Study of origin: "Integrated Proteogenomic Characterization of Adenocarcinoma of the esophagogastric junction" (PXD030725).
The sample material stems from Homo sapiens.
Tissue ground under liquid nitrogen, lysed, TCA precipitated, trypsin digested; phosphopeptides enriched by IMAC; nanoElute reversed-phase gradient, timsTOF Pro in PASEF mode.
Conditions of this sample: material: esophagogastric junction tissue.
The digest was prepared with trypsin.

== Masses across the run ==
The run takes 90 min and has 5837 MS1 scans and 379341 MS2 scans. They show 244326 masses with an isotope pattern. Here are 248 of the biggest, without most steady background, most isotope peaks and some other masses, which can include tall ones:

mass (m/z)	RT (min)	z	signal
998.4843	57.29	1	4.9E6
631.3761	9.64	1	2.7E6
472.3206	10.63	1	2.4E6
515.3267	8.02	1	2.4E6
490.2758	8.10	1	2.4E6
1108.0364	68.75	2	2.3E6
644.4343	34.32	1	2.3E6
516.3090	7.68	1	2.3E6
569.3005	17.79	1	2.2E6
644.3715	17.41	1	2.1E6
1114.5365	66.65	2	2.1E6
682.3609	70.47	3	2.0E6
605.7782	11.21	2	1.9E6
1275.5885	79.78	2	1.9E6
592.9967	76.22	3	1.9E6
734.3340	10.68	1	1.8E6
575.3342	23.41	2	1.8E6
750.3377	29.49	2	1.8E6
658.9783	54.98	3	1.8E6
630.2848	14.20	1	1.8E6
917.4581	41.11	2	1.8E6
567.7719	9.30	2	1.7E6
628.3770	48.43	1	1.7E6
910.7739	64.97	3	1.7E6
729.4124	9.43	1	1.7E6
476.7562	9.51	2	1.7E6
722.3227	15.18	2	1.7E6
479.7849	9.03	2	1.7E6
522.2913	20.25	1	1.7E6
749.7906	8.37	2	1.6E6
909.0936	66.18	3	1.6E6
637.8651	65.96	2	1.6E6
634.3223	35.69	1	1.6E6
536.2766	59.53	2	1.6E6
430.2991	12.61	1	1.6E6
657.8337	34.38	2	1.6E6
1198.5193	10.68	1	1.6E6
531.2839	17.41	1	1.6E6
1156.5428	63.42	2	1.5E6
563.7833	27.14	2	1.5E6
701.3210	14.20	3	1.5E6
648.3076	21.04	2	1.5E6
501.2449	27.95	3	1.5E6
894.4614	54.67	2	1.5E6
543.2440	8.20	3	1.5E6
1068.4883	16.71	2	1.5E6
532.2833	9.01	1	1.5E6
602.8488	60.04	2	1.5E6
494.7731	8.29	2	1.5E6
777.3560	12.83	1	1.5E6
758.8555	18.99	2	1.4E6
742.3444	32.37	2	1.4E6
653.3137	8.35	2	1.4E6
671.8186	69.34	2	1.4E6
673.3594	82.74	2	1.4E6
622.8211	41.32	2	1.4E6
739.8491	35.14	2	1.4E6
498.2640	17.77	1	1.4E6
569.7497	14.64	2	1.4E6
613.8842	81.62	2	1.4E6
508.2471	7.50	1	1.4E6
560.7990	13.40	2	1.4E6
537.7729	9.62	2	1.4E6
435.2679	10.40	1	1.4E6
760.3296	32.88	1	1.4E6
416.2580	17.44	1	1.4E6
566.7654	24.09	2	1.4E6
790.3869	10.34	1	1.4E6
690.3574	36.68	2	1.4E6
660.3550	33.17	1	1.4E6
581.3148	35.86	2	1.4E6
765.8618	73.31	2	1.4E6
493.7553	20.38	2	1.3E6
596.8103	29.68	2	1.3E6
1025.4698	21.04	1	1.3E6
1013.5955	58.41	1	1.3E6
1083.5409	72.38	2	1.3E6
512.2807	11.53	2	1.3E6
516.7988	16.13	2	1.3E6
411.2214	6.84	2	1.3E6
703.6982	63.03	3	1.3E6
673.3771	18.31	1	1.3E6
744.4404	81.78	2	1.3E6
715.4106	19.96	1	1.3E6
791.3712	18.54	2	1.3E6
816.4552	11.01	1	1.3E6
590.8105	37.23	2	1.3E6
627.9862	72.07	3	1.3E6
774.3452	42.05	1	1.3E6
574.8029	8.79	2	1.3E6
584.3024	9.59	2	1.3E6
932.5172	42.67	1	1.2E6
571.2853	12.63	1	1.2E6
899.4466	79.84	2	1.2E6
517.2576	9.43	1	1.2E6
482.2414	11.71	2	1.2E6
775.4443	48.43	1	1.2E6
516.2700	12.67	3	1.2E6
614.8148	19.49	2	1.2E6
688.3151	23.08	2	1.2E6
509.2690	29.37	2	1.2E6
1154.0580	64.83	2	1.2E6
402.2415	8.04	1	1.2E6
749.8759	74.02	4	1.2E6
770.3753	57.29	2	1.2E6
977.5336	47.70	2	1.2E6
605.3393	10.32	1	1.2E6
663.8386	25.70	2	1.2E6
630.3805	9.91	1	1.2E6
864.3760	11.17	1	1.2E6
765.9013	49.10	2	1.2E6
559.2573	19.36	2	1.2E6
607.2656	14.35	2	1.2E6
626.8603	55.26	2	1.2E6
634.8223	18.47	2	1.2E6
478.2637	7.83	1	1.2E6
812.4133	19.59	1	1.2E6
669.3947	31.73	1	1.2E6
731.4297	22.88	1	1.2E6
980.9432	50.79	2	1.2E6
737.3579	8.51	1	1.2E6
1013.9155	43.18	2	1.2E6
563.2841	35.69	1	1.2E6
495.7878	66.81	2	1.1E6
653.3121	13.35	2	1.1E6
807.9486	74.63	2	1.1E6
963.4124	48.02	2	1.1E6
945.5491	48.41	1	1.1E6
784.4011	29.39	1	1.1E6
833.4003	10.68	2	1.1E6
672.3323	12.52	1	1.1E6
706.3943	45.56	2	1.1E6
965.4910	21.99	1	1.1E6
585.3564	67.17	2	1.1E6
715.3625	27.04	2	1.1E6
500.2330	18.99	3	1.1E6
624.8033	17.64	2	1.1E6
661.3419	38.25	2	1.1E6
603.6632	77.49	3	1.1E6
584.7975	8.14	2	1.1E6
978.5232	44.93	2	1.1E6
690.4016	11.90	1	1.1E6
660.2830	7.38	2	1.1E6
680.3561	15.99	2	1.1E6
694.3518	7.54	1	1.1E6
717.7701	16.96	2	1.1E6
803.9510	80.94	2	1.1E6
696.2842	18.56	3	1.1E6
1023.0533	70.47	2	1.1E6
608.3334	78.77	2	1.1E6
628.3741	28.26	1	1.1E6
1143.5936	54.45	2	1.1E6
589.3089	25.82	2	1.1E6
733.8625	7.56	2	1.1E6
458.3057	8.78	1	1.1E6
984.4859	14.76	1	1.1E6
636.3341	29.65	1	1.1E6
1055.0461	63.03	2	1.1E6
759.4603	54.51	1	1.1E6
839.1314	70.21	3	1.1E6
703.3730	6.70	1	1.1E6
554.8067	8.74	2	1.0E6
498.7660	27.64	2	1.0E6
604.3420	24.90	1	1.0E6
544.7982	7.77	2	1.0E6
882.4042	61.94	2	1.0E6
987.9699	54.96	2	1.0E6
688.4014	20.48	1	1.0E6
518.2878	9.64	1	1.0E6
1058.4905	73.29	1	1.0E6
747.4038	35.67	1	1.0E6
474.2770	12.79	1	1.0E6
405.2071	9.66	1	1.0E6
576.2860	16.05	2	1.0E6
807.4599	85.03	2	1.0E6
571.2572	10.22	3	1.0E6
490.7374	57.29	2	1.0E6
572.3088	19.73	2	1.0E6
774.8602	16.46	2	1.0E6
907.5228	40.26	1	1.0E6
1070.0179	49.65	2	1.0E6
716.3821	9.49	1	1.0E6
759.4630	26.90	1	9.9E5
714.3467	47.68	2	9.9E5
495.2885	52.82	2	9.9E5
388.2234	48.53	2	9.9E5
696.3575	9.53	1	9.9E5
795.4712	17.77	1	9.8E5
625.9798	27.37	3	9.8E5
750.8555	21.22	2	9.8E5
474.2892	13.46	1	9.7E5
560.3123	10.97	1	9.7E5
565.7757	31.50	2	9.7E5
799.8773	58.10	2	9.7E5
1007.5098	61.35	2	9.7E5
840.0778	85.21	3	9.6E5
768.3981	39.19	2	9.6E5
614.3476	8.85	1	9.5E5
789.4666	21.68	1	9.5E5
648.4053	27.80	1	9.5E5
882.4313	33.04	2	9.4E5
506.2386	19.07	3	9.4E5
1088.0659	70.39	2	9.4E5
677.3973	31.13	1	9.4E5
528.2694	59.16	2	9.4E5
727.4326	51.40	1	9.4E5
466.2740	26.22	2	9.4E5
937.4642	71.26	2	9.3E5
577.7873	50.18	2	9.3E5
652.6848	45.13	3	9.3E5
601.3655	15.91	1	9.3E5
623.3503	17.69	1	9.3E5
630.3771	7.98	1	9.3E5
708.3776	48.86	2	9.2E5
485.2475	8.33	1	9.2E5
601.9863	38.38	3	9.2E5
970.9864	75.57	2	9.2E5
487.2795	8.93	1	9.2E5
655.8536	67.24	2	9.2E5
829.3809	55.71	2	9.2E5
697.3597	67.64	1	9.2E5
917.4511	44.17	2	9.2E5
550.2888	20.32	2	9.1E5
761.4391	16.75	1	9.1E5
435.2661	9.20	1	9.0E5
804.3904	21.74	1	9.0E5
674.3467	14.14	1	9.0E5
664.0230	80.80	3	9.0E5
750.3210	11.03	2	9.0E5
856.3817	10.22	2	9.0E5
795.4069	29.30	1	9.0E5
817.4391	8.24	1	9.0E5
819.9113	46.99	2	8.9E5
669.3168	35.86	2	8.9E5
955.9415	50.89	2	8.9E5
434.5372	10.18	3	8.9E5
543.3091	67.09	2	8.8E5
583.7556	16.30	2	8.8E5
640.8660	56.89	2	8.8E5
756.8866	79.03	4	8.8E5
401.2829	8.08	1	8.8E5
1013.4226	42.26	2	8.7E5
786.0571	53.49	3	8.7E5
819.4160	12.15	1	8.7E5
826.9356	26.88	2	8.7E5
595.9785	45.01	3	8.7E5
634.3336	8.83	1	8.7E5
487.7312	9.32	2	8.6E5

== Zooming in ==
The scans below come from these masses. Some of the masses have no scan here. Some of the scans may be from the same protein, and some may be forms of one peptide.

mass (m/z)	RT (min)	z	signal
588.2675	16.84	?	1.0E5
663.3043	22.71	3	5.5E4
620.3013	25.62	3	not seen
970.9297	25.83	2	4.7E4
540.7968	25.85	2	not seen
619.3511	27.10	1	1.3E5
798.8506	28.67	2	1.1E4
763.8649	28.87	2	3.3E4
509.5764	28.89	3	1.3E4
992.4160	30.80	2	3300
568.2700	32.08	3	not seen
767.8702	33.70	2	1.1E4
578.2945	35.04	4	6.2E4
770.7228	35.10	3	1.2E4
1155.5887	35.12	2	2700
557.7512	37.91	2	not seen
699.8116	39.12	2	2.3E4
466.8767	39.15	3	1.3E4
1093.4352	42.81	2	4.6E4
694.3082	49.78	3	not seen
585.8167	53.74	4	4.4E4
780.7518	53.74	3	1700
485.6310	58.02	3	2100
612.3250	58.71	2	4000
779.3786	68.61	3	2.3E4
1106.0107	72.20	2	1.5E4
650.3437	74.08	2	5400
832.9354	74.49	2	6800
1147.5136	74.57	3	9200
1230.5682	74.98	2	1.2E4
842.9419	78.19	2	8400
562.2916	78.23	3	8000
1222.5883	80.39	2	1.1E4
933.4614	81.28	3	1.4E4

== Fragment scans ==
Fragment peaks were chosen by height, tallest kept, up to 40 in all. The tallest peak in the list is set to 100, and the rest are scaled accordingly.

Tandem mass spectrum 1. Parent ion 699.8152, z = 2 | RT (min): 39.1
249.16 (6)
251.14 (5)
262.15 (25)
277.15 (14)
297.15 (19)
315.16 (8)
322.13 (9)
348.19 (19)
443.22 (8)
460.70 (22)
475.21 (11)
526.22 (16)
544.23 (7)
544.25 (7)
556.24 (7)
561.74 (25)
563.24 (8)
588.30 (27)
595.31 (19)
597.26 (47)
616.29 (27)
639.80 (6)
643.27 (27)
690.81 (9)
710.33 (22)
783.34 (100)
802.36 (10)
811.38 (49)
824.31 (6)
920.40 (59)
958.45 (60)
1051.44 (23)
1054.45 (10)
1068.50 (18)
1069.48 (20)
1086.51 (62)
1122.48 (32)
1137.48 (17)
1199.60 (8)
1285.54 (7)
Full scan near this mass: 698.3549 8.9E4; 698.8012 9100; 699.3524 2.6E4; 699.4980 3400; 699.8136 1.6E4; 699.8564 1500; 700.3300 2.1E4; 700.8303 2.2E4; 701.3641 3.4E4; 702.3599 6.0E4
Peaks accounted for:
  783.34 y6
  920.40 y7
  597.26 y5
  1122.48 y9
  588.30 a5
  616.29 b5
  643.27 y10(2+)
  262.15 y2
  561.74 y9(2+)
  1051.44 y8
  460.70 y7(2+)
  348.19 b3
  1137.48 b9
  526.22 y8(2+)
  277.15 b2
  802.36 b6
  690.81 p-18(2+)
  544.23 HWGY internal
  1285.54 y10
  249.16 a2
Proposed peptide: IYAMHWGYDSR
Match probability: 99%
From: Guanine nucleotide-binding protein subunit beta-4 (GNB4, Q9HAV0)

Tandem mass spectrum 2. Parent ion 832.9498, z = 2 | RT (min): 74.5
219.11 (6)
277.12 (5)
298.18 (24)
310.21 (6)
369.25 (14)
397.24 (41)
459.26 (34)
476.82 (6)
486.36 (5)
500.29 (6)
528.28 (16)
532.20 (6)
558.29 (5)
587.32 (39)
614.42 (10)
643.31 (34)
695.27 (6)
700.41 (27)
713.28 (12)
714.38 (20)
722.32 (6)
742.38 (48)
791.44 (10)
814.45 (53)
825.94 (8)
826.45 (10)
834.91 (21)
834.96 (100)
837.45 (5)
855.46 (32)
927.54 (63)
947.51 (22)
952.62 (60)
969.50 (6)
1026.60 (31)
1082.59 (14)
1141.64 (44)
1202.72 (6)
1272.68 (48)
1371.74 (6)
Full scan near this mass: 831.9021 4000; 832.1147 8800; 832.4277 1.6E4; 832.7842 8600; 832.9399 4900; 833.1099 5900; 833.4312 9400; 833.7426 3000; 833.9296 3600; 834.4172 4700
Peaks accounted for:
  952.62 y8
  713.28 b6
  614.42 y5
  1202.72 y10
  476.82 y8(2+)
  695.27 b6-18
  532.20 b5-18
  219.11 b2
  486.36 y4
Proposed peptide: AFEDSYPQLQLIIK
Match probability: 90%
From: VPS35 endosomal protein-sorting factor-like (VPS35L, Q7Z3J2)

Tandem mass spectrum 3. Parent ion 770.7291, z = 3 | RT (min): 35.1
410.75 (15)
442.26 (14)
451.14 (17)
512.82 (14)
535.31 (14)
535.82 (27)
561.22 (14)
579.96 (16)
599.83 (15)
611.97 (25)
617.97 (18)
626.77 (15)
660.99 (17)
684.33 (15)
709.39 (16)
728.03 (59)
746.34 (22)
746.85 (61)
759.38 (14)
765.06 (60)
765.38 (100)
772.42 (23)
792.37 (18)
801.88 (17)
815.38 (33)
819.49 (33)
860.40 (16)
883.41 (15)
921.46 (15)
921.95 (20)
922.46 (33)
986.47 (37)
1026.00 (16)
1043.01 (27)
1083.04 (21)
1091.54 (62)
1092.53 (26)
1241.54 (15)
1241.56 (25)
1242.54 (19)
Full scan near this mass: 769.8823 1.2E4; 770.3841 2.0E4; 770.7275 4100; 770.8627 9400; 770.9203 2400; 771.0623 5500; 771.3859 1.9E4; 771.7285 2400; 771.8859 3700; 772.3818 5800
Peaks accounted for:
  1091.54 y18(2+)
  765.06 p-17(3+)
  728.03 y18(3+)
  986.47 y16(2+)
  819.49 b7
  1043.01 y17(2+)
  746.34 y12(2+)
  1083.04 y18-17(2+)
  1242.54 y10 iso1
  709.39 y6
  1026.00 b17(2+)
  1241.54 y10
  535.31 b9(2+)
  442.26 y4-17
Proposed peptide: KPLMVIHHLEDC(+57.02)QYSQALK
Match probability: 90%
From: Anterior gradient protein 3 (AGR3, Q8TD06)

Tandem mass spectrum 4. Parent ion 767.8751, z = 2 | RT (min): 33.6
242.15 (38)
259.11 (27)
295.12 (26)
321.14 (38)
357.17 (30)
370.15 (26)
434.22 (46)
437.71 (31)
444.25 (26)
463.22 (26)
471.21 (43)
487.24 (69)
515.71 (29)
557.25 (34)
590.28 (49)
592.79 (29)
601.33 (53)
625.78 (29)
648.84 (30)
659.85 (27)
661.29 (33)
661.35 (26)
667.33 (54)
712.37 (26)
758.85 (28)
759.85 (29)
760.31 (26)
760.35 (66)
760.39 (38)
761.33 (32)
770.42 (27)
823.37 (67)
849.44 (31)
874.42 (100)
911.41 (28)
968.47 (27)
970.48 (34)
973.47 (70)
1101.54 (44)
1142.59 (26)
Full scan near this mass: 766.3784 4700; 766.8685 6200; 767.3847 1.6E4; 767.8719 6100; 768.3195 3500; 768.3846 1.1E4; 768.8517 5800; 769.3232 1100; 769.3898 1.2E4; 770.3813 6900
Peaks accounted for:
  874.42 b8
  973.47 b9
  487.24 b9(2+)
  434.22 y4
  1101.54 b10
  321.14 y3
  761.33 b7
  437.71 b8(2+)
  661.35 y6
Proposed peptide: KAC(+57.02)NDATLVQITSN
Match probability: 70%
Runners-up: something unlisted (prob. 30%)
From: Guanine nucleotide-binding protein subunit beta-4 (GNB4, Q9HAV0), if the peptide is right

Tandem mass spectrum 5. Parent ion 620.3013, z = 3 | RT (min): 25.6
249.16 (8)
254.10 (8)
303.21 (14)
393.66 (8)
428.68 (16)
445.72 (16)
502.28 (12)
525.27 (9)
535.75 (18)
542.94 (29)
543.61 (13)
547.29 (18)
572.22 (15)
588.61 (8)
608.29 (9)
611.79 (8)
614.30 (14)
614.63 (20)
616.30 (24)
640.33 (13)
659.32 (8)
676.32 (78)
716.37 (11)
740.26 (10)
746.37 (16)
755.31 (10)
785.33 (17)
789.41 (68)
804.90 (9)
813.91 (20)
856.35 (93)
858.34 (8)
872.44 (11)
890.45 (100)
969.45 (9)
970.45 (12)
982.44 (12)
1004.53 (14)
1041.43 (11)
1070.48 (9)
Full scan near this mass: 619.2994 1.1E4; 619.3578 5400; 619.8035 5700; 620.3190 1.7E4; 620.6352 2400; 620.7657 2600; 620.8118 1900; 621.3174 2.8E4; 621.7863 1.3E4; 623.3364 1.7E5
Peaks accounted for:
  890.45 y7
  856.35 b8
  676.32 y5
  789.41 y6
  542.94 y14(3+)
  614.63 p-17(3+)
  813.91 y14(2+)
  535.75 b10(2+)
  547.29 y4
  785.33 b7
  445.72 y7(2+)
  428.68 b8(2+)
  572.22 b5
  614.30 p-18(3+)
  303.21 y2
  502.28 y8(2+)
  872.44 y7-18
  804.90 y14-18(2+)
  1070.48 b10
  969.45 b9
Proposed peptide: TMHDSVNALTLEDEKR
Match probability: 99%
From: VPS35 endosomal protein-sorting factor-like (VPS35L, Q7Z3J2)

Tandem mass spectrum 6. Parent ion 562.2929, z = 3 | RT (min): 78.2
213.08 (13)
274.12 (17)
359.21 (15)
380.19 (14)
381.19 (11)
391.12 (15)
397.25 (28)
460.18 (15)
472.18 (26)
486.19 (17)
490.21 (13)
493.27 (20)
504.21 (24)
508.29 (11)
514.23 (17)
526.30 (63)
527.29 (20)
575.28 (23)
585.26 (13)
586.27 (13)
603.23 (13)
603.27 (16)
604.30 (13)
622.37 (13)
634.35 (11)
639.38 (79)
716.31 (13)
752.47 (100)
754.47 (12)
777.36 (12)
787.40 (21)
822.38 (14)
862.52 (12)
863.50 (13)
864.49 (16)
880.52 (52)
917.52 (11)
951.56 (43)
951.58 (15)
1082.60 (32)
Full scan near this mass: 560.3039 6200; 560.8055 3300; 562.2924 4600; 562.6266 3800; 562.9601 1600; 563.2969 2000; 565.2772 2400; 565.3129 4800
Peaks accounted for:
  752.47 y6
  639.38 y5
  526.30 y4
  880.52 y7
  951.56 y8
  1082.60 y9
  397.25 y3
  504.21 b4
  274.12 b2
  486.19 b4-18
  603.27 b5
  391.12 C(+57.02)ET internal
  380.19 LEH internal
  585.26 b5-18
  716.31 b6-18
  863.50 y7-17
  862.52 y7-18
  508.29 y4-18
Proposed peptide: LC(+57.02)ETVMAQILEHLK
Match probability: 99%
From: VPS35 endosomal protein-sorting factor-like (VPS35L, Q7Z3J2)

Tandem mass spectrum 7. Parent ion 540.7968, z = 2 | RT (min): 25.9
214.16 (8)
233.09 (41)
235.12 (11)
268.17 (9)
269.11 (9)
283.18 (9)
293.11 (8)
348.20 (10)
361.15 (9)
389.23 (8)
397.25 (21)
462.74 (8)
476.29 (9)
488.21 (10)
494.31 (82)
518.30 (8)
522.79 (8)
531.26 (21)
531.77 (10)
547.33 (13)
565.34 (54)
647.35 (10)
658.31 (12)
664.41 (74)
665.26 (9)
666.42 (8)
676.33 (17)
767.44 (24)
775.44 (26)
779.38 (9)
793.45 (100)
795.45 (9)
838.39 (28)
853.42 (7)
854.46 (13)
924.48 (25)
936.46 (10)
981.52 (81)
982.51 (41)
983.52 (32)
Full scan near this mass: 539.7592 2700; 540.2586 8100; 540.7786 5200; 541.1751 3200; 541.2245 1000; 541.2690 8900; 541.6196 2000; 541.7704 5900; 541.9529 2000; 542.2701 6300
Peaks accounted for:
  793.45 y7
  494.31 y4
  981.52 y9
  664.41 y6
  565.34 y5
  775.44 y7-18
  348.20 PHL internal
  476.29 y4-18
  283.18 y5(2+)
Proposed peptide: VGMEVAPHLK
Match probability: 99%
From: VPS35 endosomal protein-sorting factor-like (VPS35L, Q7Z3J2)

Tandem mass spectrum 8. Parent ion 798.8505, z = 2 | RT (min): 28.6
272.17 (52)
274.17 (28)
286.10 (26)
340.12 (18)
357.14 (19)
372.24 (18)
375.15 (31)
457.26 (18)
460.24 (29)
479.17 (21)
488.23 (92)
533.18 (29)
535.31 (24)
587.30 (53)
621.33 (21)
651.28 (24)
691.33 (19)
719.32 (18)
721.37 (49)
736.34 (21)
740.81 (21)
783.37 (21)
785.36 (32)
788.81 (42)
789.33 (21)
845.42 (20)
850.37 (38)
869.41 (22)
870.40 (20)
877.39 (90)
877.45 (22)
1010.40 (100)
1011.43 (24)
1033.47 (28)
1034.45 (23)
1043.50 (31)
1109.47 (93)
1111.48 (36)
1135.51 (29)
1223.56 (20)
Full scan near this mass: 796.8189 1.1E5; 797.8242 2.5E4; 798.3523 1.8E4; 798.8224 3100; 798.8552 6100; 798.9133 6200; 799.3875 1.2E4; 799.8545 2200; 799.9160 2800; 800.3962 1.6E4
Peaks accounted for:
  1010.40 y9
  1109.47 y10
  488.23 b5
  587.30 b6
  850.37 y8
  375.15 b4
  460.24 a5
  286.10 b3-18
  357.14 b4-18
Proposed peptide: DSTALVC(+57.02)DNGSGLC(+57.02)K
Match probability: 90%
From: Actin, aortic smooth muscle (ACTA2, P62736)

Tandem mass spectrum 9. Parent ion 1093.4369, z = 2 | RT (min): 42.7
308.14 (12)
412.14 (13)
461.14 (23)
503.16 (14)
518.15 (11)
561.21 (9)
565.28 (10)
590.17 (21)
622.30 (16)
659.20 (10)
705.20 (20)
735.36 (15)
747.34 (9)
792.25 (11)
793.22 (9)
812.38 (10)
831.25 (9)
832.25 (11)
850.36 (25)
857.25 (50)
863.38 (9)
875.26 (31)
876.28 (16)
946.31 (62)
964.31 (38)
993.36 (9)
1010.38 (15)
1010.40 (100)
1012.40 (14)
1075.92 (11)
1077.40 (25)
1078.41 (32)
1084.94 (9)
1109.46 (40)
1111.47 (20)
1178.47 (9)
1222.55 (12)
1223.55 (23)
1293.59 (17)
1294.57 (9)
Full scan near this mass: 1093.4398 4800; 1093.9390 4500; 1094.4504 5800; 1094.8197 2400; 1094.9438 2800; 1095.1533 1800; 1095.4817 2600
Compared with scan 8, this peptide measures about 589.17 Da heavier. The peaks in common include scan 8's y8, y9 and y10. Shifted by that mass: that scan's b4 to 964.31 (b8 here), b5 to 1077.40 (b9 here).
Peaks accounted for:
  1010.40 y9
  946.31 b8-18
  1109.46 y10
  964.31 b8
  1078.41 b9 iso1
  875.26 b7-18
  850.36 y8
  1077.40 b9
  461.14 b3
  590.17 b4
  705.20 b5
  1293.59 y12
  735.36 y7
  503.16 EEED internal
  1222.55 y11
  863.38 y16(2+)
  993.36 y9-17
  1084.94 p-17(2+)
Proposed peptide: (+42.01)-C(+57.02)EEEDSTALVC(+57.02)DNGSGLC(+57.02)K
Match probability: 99%
From: Actin, aortic smooth muscle (ACTA2, P62736)

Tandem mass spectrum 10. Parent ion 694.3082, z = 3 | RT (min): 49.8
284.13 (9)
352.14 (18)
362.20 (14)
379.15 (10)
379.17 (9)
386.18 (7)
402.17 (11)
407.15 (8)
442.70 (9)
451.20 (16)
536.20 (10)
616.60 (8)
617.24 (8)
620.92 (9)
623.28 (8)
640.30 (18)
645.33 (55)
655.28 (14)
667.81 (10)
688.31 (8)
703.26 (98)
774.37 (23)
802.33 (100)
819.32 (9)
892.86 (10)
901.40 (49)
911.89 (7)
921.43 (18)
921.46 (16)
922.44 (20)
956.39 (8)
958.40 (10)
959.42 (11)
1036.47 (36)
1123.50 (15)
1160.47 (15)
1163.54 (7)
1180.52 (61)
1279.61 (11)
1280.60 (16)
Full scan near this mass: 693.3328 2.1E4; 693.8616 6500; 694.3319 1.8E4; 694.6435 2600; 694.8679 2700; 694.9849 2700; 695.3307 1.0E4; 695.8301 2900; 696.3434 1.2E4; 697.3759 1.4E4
Peaks accounted for:
  802.33 b7
  703.26 b6
  1180.52 y10
  645.33 y5
  901.40 b8
  1036.47 y8
  774.37 y6
  352.14 b6(2+)
  640.30 y11(2+)
  451.20 b8(2+)
  921.46 y7
  1123.50 y9
  1160.47 b11
  362.20 y3
  1279.61 y11
  958.40 b9
  407.15 GSDF internal
  688.31 p-18(3+)
Proposed peptide: DRDDNSVVGSDFEPWTNK
Match probability: 99%
From: VPS35 endosomal protein-sorting factor-like (VPS35L, Q7Z3J2)

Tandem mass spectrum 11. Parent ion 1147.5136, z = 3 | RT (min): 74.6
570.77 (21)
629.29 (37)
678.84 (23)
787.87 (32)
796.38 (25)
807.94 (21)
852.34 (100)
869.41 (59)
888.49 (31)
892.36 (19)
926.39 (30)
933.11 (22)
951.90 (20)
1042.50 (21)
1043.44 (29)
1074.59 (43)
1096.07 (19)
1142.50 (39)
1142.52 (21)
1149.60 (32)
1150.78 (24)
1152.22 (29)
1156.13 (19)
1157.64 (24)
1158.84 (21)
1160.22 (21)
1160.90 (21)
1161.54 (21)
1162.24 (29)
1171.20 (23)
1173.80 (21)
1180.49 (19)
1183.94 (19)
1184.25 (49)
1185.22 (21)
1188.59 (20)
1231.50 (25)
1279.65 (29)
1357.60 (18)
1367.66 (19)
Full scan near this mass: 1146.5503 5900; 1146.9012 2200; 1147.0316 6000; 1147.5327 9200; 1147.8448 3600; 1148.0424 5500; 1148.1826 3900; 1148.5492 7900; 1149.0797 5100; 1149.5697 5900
Peaks accounted for: no assignments
Proposed peptide: none found

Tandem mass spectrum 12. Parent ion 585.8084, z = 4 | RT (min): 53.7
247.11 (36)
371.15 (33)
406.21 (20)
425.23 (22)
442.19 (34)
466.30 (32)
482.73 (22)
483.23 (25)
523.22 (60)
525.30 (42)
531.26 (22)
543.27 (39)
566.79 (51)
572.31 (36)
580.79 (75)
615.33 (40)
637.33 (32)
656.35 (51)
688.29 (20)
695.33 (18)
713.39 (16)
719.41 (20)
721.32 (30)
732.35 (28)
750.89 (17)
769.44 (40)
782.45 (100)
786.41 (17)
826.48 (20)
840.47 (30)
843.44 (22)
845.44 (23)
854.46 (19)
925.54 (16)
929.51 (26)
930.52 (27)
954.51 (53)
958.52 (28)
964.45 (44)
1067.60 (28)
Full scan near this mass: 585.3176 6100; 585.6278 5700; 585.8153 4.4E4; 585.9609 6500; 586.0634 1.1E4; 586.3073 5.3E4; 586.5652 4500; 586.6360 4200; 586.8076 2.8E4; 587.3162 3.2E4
Peaks accounted for:
  580.79 b10(2+)
  523.22 b4
  954.51 y8
  656.35 y5
  964.45 b8
  769.44 y6
  543.27 y4
  637.33 b11(2+)
  840.47 y7
  721.32 b6
  1067.60 y9
  531.26 b9(2+)
  482.73 b8(2+)
  425.23 DPVI internal
  406.21 y3
  786.41 b14(2+)
  750.89 b13(2+)
Proposed peptide: HQQEPTKDPVILNALLHVC(+57.02)K
Match probability: 99%
From: VPS35 endosomal protein-sorting factor-like (VPS35L, Q7Z3J2)

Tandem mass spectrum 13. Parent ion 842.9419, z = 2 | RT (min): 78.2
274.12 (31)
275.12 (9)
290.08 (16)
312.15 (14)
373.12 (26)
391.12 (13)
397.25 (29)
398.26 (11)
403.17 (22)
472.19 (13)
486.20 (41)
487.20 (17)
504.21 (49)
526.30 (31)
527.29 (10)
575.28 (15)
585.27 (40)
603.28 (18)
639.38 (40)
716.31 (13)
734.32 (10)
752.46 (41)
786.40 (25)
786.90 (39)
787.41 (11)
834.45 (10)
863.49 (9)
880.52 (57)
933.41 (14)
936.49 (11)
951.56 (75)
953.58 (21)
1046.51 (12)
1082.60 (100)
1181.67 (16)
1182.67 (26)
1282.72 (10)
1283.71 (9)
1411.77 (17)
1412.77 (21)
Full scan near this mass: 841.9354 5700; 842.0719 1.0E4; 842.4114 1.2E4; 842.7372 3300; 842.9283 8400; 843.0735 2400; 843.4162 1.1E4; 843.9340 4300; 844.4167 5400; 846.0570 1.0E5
The same neutral mass as scan 6, in a different charge state and at about the same time. The peaks in common include that scan's b5, y3, y4, y5, y6, y7, y8 and y9.
Peaks accounted for:
  1082.60 y9
  951.56 y8
  880.52 y7
  504.21 b4
  752.46 y6
  486.20 b4-18
  585.27 b5-18
  639.38 y5
  786.90 y13(2+) iso1
  526.30 y4
  274.12 b2
  397.25 y3
  786.40 y13(2+)
  403.17 b3
  1412.77 y12 iso1
  603.28 b5
  1411.77 y12
  1181.67 y10
  933.41 b8
  716.31 b6-18
  1046.51 b9
  1282.72 y11
  734.32 b6
  863.49 y7-17
Proposed peptide: LC(+57.02)ETVMAQILEHLK
Match probability: 99%
From: VPS35 endosomal protein-sorting factor-like (VPS35L, Q7Z3J2)

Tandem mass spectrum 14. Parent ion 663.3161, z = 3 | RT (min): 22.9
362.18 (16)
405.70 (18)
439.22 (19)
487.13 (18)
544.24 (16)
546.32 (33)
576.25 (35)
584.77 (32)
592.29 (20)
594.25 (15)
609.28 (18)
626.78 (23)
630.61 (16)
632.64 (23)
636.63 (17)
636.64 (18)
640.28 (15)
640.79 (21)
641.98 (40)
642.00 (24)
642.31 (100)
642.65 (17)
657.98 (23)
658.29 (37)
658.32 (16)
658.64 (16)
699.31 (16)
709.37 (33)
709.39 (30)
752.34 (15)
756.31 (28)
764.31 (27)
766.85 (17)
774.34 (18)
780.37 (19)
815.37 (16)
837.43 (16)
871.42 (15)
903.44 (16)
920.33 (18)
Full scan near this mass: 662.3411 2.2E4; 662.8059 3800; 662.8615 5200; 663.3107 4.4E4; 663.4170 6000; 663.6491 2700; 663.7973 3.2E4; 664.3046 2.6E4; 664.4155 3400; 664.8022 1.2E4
Peaks accounted for:
  641.98 p-64(3+)
  576.25 b9(2+)
  546.32 y5
  709.39 y6
  756.31 b12-18(2+)
  640.79 b10(2+) iso1
  640.28 b10(2+)
  871.42 y14(2+)
Proposed peptide: M(+15.99)VIHHLEDC(+57.02)QYSQALK
Match probability: 50%
Runners-up: something unlisted (prob. 50%)
From: Anterior gradient protein 3 (AGR3, Q8TD06), if the peptide is right

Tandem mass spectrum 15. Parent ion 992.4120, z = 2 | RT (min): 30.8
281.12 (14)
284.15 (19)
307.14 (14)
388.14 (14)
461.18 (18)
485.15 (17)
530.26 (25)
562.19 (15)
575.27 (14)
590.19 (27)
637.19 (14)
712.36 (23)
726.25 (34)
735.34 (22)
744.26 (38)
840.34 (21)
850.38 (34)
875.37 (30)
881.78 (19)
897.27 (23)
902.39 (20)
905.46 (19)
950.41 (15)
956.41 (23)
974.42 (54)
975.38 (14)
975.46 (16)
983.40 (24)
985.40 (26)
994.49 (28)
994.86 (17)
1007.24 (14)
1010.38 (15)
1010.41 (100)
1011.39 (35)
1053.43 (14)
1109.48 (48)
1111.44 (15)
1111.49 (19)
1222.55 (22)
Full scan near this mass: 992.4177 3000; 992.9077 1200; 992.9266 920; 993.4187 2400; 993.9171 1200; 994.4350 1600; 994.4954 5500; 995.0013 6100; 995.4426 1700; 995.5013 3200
Relative to scan 8, this peptide measures about 387.12 Da heavier. The peaks in common include that scan's y8, y9 and y10. Moved by the same mass: that scan's b5 to 875.37 (b8 here), b6 to 974.42 (b9 here).
Peaks accounted for:
  1010.41 y9
  974.42 b9
  1109.48 y10
  744.26 b7-18
  850.38 y8
  875.37 b8
  590.19 b5
  983.40 p-18(2+)
  956.41 b9-18
  735.34 y7
  1222.55 y11
  485.15 b4-18
  307.14 y2
  388.14 b3
Proposed peptide: EEEDSTALVC(+57.02)DNGSGLC(+57.02)K
Match probability: 90%
From: Actin, aortic smooth muscle (ACTA2, P62736)

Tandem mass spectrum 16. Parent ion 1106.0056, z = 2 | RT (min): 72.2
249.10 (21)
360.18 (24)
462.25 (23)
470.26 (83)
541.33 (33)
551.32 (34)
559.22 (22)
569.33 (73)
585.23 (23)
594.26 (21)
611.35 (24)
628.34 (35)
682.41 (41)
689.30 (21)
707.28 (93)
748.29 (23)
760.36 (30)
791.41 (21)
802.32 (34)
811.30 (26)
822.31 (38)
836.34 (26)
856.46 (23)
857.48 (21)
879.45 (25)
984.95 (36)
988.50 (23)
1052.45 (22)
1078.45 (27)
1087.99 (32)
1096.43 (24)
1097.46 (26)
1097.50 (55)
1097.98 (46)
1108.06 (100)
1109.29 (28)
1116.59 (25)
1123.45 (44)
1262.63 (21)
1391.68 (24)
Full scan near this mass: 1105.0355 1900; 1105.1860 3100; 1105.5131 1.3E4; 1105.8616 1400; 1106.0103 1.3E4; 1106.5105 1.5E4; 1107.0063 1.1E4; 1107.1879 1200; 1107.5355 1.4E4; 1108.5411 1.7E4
Peaks accounted for:
  707.28 y6
  470.26 b4
  569.33 b5
  1097.50 p-17(2+)
  1123.45 y9
  682.41 b6
  984.95 y16(2+)
  551.32 b5-18
  836.34 y7
Proposed peptide: ELLNVIQDYTWEDNSDEK
Match probability: 90%
From: VPS35 endosomal protein-sorting factor-like (VPS35L, Q7Z3J2)

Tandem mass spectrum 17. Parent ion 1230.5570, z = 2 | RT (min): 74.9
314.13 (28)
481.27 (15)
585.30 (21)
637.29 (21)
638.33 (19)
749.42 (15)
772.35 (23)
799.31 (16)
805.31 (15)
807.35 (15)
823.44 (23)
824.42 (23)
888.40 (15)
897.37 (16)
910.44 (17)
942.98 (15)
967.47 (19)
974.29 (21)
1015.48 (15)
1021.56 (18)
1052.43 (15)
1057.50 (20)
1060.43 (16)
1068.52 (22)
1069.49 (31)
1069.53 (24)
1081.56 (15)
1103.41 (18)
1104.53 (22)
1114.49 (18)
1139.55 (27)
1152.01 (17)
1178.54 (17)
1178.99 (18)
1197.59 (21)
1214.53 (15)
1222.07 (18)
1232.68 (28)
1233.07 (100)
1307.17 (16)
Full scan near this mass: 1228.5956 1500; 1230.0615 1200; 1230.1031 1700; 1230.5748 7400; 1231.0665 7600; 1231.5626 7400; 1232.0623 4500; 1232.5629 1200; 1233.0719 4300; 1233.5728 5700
Peaks accounted for:
  1139.55 y10
  1069.53 y9 iso1
  1068.52 y9
  1057.50 y20(2+)
  967.47 y8
  910.44 y7
Proposed peptide: VSC(+57.02)LGVTDDGM(+15.99)AVATGSWDSFLR
Match probability: 60%
Runners-up: something unlisted (prob. 40%)
From: Guanine nucleotide-binding protein subunit beta-4 (GNB4, Q9HAV0), if the peptide is right

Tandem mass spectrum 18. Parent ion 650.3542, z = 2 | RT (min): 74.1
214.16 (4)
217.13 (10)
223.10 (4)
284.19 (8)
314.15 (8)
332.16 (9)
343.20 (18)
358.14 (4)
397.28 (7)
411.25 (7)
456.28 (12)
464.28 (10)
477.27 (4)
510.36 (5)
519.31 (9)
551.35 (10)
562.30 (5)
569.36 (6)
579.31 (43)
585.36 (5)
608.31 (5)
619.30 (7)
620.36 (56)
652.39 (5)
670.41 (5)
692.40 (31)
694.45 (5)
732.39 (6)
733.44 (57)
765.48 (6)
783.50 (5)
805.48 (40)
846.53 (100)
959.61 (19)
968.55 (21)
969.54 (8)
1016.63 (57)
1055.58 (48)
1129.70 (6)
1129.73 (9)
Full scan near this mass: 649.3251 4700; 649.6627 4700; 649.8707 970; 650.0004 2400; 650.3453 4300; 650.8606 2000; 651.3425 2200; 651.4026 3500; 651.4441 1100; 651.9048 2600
Peaks accounted for:
  1055.58 y9
  579.31 y5
  805.48 y7
  692.40 y6
  968.55 y8
  464.28 y4
  332.16 b3
  314.15 b3-18
  608.31 b5
  477.27 LSYL internal
Proposed peptide: MLSYLIN(+0.98)GFIK
Match probability: 98%
From: VPS35 endosomal protein-sorting factor-like (VPS35L, Q7Z3J2)

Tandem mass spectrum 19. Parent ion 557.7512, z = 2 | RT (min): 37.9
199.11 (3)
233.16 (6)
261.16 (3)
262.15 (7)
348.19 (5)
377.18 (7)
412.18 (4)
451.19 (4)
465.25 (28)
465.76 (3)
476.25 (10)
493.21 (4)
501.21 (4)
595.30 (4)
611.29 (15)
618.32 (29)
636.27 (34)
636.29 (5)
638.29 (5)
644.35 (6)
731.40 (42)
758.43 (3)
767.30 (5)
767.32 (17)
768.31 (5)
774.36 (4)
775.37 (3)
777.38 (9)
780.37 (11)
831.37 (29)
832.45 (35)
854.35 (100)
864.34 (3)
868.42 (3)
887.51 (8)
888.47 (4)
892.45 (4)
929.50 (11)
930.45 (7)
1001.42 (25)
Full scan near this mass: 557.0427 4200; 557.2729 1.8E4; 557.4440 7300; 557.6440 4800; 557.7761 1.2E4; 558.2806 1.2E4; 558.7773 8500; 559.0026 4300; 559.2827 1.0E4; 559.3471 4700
Peaks accounted for:
  854.35 y7
  636.27 y5
  1001.42 y8
  767.32 y6
  476.25 y4
  262.15 y2
  377.18 y3
  233.16 a2
  348.19 b3
  501.21 y8(2+)
  261.16 b2
Proposed peptide: IFSMC(+57.02)VDSR
Match probability: 99%
From: VPS35 endosomal protein-sorting factor-like (VPS35L, Q7Z3J2)

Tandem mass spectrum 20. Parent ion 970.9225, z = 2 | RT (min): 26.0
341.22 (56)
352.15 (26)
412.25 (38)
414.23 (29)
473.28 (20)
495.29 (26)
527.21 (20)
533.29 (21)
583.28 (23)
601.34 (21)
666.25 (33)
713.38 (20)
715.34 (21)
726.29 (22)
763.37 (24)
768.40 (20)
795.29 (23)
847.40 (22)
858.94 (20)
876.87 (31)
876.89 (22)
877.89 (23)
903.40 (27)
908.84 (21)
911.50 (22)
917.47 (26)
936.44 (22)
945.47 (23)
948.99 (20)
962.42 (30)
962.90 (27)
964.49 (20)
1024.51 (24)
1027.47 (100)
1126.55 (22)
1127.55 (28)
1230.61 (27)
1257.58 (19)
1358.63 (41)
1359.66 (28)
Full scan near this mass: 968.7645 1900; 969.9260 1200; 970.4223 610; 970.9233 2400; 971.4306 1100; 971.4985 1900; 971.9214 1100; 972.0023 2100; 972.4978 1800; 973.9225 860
Peaks accounted for:
  1027.47 y8
  1358.63 y11
  666.25 b6-18
  962.42 p-17(2+)
  1127.55 y9 iso1
  352.15 b3
  1126.55 y9
  876.89 y14(2+)
  715.34 y12(2+)
  473.28 y4
  1257.58 y10
Proposed peptide: STYC(+57.02)ATMVQHC(+57.02)EALNR
Match probability: 99%
From: GPN-loop GTPase 3 (GPN3, Q9UHW5)
Probably mixed in: NLIATAQAQNQQQTEGVK (2+, m/z 971.50): b3 341.22, b4 412.25, b9 911.50, y8 917.47, y11 1230.61

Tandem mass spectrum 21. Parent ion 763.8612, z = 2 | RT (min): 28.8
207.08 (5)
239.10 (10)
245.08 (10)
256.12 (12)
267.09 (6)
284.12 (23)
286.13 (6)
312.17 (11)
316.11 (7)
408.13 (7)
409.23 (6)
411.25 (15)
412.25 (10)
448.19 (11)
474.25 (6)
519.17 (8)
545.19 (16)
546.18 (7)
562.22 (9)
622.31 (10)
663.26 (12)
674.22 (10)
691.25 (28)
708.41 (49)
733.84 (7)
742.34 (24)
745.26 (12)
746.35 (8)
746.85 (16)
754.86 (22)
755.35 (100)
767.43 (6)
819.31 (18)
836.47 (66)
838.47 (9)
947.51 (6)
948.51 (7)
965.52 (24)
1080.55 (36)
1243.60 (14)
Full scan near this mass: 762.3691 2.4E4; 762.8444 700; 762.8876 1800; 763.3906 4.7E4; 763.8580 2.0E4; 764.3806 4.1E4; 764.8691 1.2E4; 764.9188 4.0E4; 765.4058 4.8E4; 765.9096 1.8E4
Peaks accounted for:
  755.35 p-17(2+)
  836.47 y8
  708.41 y6
  1080.55 y10
  691.25 b5
  965.52 y9
  284.12 b2
  754.86 p-18(2+)
  819.31 b7
  545.19 b4-17
  411.25 y3
  1243.60 y11
  256.12 a2
  745.26 b6-17
  663.26 a5
  245.08 DE internal
  622.31 y11(2+)
  562.22 b4
  316.11 DEA internal
  948.51 y9-18 iso1
  947.51 y9-18
  267.09 b2-17
Proposed peptide: (+26.02)-QEYDEAGPSIVHR
Match probability: 85%
Runners-up: something unlisted (prob. 15%)
From: Actin, aortic smooth muscle (ACTA2, P62736) (or a close relative)

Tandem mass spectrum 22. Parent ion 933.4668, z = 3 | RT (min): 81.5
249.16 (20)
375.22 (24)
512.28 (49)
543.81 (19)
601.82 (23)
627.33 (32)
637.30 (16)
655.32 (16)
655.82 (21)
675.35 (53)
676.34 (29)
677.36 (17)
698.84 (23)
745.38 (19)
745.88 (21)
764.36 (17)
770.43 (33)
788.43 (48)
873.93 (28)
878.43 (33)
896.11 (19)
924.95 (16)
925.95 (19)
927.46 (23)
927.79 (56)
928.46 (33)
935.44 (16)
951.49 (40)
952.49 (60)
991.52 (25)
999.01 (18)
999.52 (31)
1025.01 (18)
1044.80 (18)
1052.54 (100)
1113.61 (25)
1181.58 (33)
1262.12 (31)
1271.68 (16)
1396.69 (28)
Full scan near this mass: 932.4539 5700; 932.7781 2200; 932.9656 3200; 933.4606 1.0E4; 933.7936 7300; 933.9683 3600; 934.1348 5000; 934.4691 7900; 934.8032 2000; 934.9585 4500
Peaks accounted for:
  1052.54 y8
  927.79 p-17(3+)
  675.35 y5
  512.28 y4
  788.43 y6
  951.49 y7
  1181.58 y9
  770.43 y6-18
  627.33 b11-18(2+)
  1396.69 y11
  873.93 b15(2+)
  1113.61 b9
  375.22 y3
  698.84 y11(2+)
  927.46 p-18(3+)
  655.82 y10(2+) iso1
  745.88 b13(2+) iso1
  249.16 a2
  745.38 b13(2+)
  1025.01 y17(2+)
  764.36 y12(2+)
  637.30 b5
  655.32 y10(2+)
  1271.68 b11
Proposed peptide: IYTC(+57.02)VLHLLSAMSQETYLYHIDK
Match probability: 99%
From: VPS35 endosomal protein-sorting factor-like (VPS35L, Q7Z3J2)

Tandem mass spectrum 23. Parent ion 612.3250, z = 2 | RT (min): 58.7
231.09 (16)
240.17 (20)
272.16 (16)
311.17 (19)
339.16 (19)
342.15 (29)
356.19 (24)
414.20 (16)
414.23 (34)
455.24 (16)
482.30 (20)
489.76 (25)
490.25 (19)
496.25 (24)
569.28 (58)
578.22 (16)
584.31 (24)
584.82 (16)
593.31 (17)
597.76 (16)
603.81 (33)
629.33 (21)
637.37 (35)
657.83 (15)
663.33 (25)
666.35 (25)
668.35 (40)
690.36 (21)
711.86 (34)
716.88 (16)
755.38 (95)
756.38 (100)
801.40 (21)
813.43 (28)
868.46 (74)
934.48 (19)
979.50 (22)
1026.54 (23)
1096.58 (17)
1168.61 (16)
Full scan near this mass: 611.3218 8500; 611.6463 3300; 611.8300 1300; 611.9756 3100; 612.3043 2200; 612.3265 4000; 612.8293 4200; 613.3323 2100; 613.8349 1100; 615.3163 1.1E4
Peaks accounted for:
  755.38 y6
  868.46 y7
  569.28 y4
  668.35 y5
  637.37 b6-18
  603.81 p-17(2+)
  342.15 y2
  489.76 y8-18(2+)
  356.19 b3
  979.50 y8-17
  339.16 b3-17
  490.25 y8-17(2+)
  455.24 y3
Proposed peptide: LNQLSVNLWH
Match probability: 99%
From: VPS35 endosomal protein-sorting factor-like (VPS35L, Q7Z3J2)

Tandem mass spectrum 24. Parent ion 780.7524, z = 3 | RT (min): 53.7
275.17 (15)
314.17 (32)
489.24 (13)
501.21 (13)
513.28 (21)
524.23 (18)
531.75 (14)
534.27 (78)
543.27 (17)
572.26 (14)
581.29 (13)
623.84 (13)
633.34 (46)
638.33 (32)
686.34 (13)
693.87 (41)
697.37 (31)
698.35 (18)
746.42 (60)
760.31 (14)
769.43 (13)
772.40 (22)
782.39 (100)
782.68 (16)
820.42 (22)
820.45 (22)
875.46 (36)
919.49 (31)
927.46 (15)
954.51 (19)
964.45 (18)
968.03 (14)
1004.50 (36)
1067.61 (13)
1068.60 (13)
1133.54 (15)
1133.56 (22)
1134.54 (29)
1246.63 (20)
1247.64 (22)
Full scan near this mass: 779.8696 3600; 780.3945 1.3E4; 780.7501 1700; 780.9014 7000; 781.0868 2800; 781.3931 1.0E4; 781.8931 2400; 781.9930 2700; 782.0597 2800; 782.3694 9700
Same neutral mass as scan 12, in a different charge state and at about the same time. The peaks in common include scan 12's b8, y4, y6, y8 and y9.
Peaks accounted for:
  746.42 y13(2+)
  693.87 b12(2+)
  954.51 y8
  964.45 b8
  543.27 y4
  968.03 b17(2+)
  769.43 y6
  1067.61 y9
Proposed peptide: HQQEPTKDPVILNALLHVC(+57.02)K
Match probability: 90%
From: VPS35 endosomal protein-sorting factor-like (VPS35L, Q7Z3J2)
Probably mixed in: IAELEEELVC(+57.02)VQK (2+, m/z 780.40): b3 314.17, y4 534.27, y5 633.34, y7 875.46, b8 927.46, y8 1004.50, y10 1246.63

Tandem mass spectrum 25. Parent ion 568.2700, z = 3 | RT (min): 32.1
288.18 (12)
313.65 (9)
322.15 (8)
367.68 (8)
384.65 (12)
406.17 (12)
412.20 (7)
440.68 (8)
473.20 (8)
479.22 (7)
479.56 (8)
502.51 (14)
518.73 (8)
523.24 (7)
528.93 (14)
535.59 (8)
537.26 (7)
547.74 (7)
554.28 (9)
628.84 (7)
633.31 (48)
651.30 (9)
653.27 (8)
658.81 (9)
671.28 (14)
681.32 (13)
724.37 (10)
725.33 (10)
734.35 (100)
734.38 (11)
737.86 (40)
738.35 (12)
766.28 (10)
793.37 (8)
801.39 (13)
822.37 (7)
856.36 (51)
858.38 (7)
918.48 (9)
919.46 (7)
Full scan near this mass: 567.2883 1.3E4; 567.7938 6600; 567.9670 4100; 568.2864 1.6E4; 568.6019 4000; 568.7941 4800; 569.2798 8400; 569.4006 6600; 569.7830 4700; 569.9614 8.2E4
Against scan 5, this peptide measures about 156.09 Da lighter. The peaks in common include that scan's b8. Shifted by that mass, divided by the ion's charge: scan 5's y6 to 633.31 (y5 here), y7 to 734.35 (y6 here), y7(2+) to 367.68 (y6(2+) here).
Peaks accounted for:
  734.35 y6
  856.36 b8
  633.31 y5
  671.28 b6
  801.39 y14(2+)
  384.65 b7-17(2+)
  658.81 y12-17(2+)
  918.48 y8
  367.68 y6(2+)
  653.27 b6-18
Proposed peptide: TMHDSVNALTLEDEK
Match probability: 90%
From: VPS35 endosomal protein-sorting factor-like (VPS35L, Q7Z3J2)

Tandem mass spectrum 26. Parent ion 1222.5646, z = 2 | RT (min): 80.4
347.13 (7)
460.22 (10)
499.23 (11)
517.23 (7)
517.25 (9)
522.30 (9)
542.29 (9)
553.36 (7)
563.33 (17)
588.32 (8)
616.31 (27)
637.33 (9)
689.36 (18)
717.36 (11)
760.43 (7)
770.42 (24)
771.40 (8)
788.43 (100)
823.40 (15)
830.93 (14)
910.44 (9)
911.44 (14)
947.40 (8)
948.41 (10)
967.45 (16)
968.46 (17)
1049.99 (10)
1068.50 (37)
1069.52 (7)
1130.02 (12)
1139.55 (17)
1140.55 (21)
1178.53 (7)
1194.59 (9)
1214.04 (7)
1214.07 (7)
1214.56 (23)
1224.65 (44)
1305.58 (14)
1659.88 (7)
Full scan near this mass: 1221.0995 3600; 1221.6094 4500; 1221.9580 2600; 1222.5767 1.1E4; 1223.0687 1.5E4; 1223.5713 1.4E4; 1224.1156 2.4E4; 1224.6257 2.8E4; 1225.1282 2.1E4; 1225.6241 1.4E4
Peaks accounted for:
  1068.50 y9
  616.31 b6
  1140.55 y10 iso1
  689.36 a7
  968.46 y8 iso1
  1139.55 y10
  967.45 y8
  823.40 y6
  1305.58 b13
  499.23 b5-18
  717.36 b7
  460.22 b4
  522.30 y4
  637.33 y5
  910.44 y7
  517.25 b5
  588.32 a6
  947.40 b9
  1214.04 p-17(2+)
  347.13 b3
Proposed peptide: VSC(+57.02)LGVTDDGMAVATGSWDSFLR
Match probability: 99%
From: Guanine nucleotide-binding protein subunit beta-4 (GNB4, Q9HAV0)

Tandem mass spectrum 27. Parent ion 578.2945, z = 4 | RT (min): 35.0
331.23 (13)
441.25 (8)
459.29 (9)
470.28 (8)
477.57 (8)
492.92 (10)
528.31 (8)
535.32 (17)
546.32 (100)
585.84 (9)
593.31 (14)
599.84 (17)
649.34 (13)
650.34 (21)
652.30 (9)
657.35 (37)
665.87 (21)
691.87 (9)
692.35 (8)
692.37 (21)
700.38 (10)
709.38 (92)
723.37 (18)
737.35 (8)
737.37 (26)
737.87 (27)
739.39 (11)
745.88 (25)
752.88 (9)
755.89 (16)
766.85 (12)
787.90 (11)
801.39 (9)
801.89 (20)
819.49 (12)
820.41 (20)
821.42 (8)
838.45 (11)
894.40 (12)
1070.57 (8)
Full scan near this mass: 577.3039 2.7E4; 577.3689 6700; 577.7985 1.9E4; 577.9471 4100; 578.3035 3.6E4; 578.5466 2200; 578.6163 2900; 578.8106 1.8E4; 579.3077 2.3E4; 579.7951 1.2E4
Same neutral mass as scan 3, at another charge and at about the same time. Recurring here: that scan's b7, b9(2+) and y6.
Peaks accounted for:
  546.32 y5
  709.38 y6
  657.35 b11(2+)
  737.87 b12(2+) iso1
  737.37 b12(2+)
  820.41 y7-17
  599.84 b10(2+)
  535.32 b9(2+)
  331.23 y3
  819.49 b7
  459.29 y4
  801.39 b13(2+)
  470.28 b4
  441.25 PLMV internal
  692.35 y6-17
  528.31 y5-18
  737.35 y12-18(2+)
Proposed peptide: KPLMVIHHLEDC(+57.02)QYSQALK
Match probability: 99%
From: Anterior gradient protein 3 (AGR3, Q8TD06)

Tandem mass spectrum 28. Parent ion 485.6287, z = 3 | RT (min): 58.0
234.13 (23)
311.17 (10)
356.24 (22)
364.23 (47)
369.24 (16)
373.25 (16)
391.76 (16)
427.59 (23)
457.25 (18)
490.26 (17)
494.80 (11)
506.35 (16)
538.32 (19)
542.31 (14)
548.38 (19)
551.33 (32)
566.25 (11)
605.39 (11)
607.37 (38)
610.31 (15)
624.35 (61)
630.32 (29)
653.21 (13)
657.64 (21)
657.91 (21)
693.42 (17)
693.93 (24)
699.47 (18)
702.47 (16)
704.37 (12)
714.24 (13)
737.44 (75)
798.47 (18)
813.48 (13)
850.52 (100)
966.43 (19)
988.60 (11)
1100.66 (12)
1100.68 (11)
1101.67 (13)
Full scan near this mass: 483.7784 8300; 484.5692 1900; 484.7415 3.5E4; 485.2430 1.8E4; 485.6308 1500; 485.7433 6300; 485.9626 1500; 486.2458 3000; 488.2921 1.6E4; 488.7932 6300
Peaks accounted for:
  850.52 y7
  737.44 y6
  624.35 y5
  364.23 LLH internal
  607.37 y10(2+)
  373.25 y3
  542.31 y9-17(2+)
  1100.68 y9
Proposed peptide: AAVLLHLLHNVVR
Match probability: 80%
Runners-up: something unlisted (prob. 20%)
From: ATP-dependent RNA helicase DDX54 (DDX54, Q8TDD1), if the peptide is right

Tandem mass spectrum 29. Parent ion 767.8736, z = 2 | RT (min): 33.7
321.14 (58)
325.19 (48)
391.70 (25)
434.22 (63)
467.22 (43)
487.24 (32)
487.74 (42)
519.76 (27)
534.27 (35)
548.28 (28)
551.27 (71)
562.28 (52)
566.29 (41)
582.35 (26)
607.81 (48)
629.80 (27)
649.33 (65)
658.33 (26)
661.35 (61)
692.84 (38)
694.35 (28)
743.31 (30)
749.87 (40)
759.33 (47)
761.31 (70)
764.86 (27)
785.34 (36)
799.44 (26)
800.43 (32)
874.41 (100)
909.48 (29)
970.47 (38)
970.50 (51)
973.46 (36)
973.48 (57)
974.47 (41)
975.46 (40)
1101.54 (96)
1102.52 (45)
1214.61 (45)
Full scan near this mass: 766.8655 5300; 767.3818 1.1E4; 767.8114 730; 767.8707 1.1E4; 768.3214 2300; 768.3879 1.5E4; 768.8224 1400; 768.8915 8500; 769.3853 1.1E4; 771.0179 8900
Peaks accounted for:
  874.41 b8
  1101.54 b10
  551.27 b10(2+)
  761.31 b7
  649.33 b12-18(2+)
  434.22 y4
  661.35 y6
  321.14 y3
  973.48 b9
  562.28 y5
  607.81 b11(2+)
  1214.61 b11
  692.84 b13-18(2+)
  487.24 b9(2+)
  743.31 b7-18
  658.33 b12(2+)
Proposed peptide: KAC(+57.02)NDATLVQITSN
Match probability: 90%
From: Guanine nucleotide-binding protein subunit beta-4 (GNB4, Q9HAV0)

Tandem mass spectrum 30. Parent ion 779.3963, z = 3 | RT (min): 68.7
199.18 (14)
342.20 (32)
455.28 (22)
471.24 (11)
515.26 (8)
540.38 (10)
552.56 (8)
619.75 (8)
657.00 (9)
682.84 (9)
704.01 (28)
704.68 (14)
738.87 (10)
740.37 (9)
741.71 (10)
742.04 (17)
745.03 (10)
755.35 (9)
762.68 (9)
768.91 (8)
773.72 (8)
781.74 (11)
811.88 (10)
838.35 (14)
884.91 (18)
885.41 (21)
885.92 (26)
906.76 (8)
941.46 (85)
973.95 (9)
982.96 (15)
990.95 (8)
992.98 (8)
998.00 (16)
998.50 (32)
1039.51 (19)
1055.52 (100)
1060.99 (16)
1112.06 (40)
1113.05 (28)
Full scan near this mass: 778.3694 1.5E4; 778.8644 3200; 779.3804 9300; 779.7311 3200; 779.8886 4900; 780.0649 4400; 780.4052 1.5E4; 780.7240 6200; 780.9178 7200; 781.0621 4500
Peaks accounted for:
  1055.52 y17(2+)
  941.46 y15(2+)
  1112.06 y18(2+)
  342.20 b3
  998.50 y16(2+) iso1
  704.01 y17(3+)
  885.92 y14(2+) iso2
  455.28 b4
  885.41 y14(2+) iso1
  884.91 y14(2+)
  742.04 y18(3+) iso1
  998.00 y16(2+)
  471.24 DILE internal
  741.71 y18(3+)
  811.88 y13-17(2+)
  738.87 y12(2+)
  773.72 p-17(3+)
Proposed peptide: ILDILEYIHEHEYVHGDIK
Match probability: 90%
From: Serine/threonine-protein kinase VRK1 (VRK1, Q99986)

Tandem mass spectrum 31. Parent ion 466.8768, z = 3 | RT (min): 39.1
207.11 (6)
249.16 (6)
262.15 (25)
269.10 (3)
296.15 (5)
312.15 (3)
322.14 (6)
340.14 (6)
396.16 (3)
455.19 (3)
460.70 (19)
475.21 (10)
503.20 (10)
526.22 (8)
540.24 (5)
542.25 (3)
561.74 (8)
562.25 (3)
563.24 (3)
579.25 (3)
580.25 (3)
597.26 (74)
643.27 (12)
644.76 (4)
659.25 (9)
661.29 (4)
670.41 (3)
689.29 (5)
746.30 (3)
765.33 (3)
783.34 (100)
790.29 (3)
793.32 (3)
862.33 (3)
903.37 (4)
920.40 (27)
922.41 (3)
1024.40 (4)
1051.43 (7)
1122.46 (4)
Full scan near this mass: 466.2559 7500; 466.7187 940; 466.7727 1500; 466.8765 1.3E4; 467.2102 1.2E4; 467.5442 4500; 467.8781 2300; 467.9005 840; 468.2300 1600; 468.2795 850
Same neutral mass as scan 1, at another charge and at about the same time. The peaks in common include scan 1's y5, y6, y7, y7(2+), y8, y8(2+), y9(2+) and y10(2+).
Peaks accounted for:
  783.34 y6
  597.26 y5
  920.40 y7
  262.15 y2
  460.70 y7(2+)
  643.27 y10(2+)
  503.20 YAMH internal
  526.22 y8(2+)
  561.74 y9(2+)
  1051.43 y8
  340.14 AMH internal
  249.16 a2
  540.24 y4
  903.37 y7-17
  765.33 y6-18
  579.25 y5-18
Proposed peptide: IYAMHWGYDSR
Match probability: 99%
From: Guanine nucleotide-binding protein subunit beta-4 (GNB4, Q9HAV0)

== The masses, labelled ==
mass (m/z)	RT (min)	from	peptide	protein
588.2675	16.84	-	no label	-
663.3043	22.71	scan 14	M(+15.99)VIHHLEDC(+57.02)QYSQALK (only a guess)	AGR3, if the peptide is right
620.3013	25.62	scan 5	TMHDSVNALTLEDEKR	VPS35L
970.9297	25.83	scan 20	STYC(+57.02)ATMVQHC(+57.02)EALNR	GPN3
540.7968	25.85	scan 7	VGMEVAPHLK	VPS35L
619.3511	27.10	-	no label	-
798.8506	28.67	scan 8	DSTALVC(+57.02)DNGSGLC(+57.02)K	ACTA2
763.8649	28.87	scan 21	(+26.02)-QEYDEAGPSIVHR	ACTA2 (or a close relative)
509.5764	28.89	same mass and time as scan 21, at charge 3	(+26.02)-QEYDEAGPSIVHR	ACTA2 (or a close relative)
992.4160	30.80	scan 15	EEEDSTALVC(+57.02)DNGSGLC(+57.02)K	ACTA2
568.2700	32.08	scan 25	TMHDSVNALTLEDEK	VPS35L
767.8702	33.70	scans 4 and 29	KAC(+57.02)NDATLVQITSN	GNB4
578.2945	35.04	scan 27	KPLMVIHHLEDC(+57.02)QYSQALK	AGR3
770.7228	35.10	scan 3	KPLMVIHHLEDC(+57.02)QYSQALK	AGR3
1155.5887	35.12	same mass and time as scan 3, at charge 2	KPLMVIHHLEDC(+57.02)QYSQALK	AGR3
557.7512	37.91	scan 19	IFSMC(+57.02)VDSR	VPS35L
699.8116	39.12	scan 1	IYAMHWGYDSR	GNB4
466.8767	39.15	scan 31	IYAMHWGYDSR	GNB4
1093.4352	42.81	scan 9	(+42.01)-C(+57.02)EEEDSTALVC(+57.02)DNGSGLC(+57.02)K	ACTA2
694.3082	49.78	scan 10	DRDDNSVVGSDFEPWTNK	VPS35L
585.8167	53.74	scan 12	HQQEPTKDPVILNALLHVC(+57.02)K	VPS35L
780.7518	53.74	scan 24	HQQEPTKDPVILNALLHVC(+57.02)K	VPS35L
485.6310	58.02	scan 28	AAVLLHLLHNVVR (uncertain)	DDX54, if the peptide is right
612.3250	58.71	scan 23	LNQLSVNLWH	VPS35L
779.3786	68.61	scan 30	ILDILEYIHEHEYVHGDIK	VRK1
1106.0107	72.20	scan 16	ELLNVIQDYTWEDNSDEK	VPS35L
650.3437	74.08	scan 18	MLSYLIN(+0.98)GFIK	VPS35L
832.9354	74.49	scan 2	AFEDSYPQLQLIIK	VPS35L
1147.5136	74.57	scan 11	no label	-
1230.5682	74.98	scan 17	VSC(+57.02)LGVTDDGM(+15.99)AVATGSWDSFLR (uncertain)	GNB4, if the peptide is right
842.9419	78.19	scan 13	LC(+57.02)ETVMAQILEHLK	VPS35L
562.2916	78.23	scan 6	LC(+57.02)ETVMAQILEHLK	VPS35L
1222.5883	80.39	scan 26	VSC(+57.02)LGVTDDGMAVATGSWDSFLR	GNB4
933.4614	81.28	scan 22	IYTC(+57.02)VLHLLSAMSQETYLYHIDK	VPS35L

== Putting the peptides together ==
- Scans 1, 26, 29 and 31: 3 peptides of Guanine nucleotide-binding protein subunit beta-4 (GNB4, Q9HAV0). These scans cover residues 23-36, 58-68 and 315-337 of its 340 residues. Scans 4 and 17 may belong here too.
- Scans 2, 5, 6, 7, 10, 12, 13, 16, 18, 19, 22, 23, 24 and 25: 12 peptides of VPS35 endosomal protein-sorting factor-like (VPS35L, Q7Z3J2). These scans cover residues 103-120, 249-257, 342-351, 538-551, 596-642, 800-817, 820-842, 863-876 and 909-918 of its 963 residues.
- Scans 8, 9, 15 and 21: 4 peptides of Actin, aortic smooth muscle (ACTA2, P62736). These scans cover residues 2-20 and 362-374 of its 377 residues. 1 of the peptides could also come from a close relative.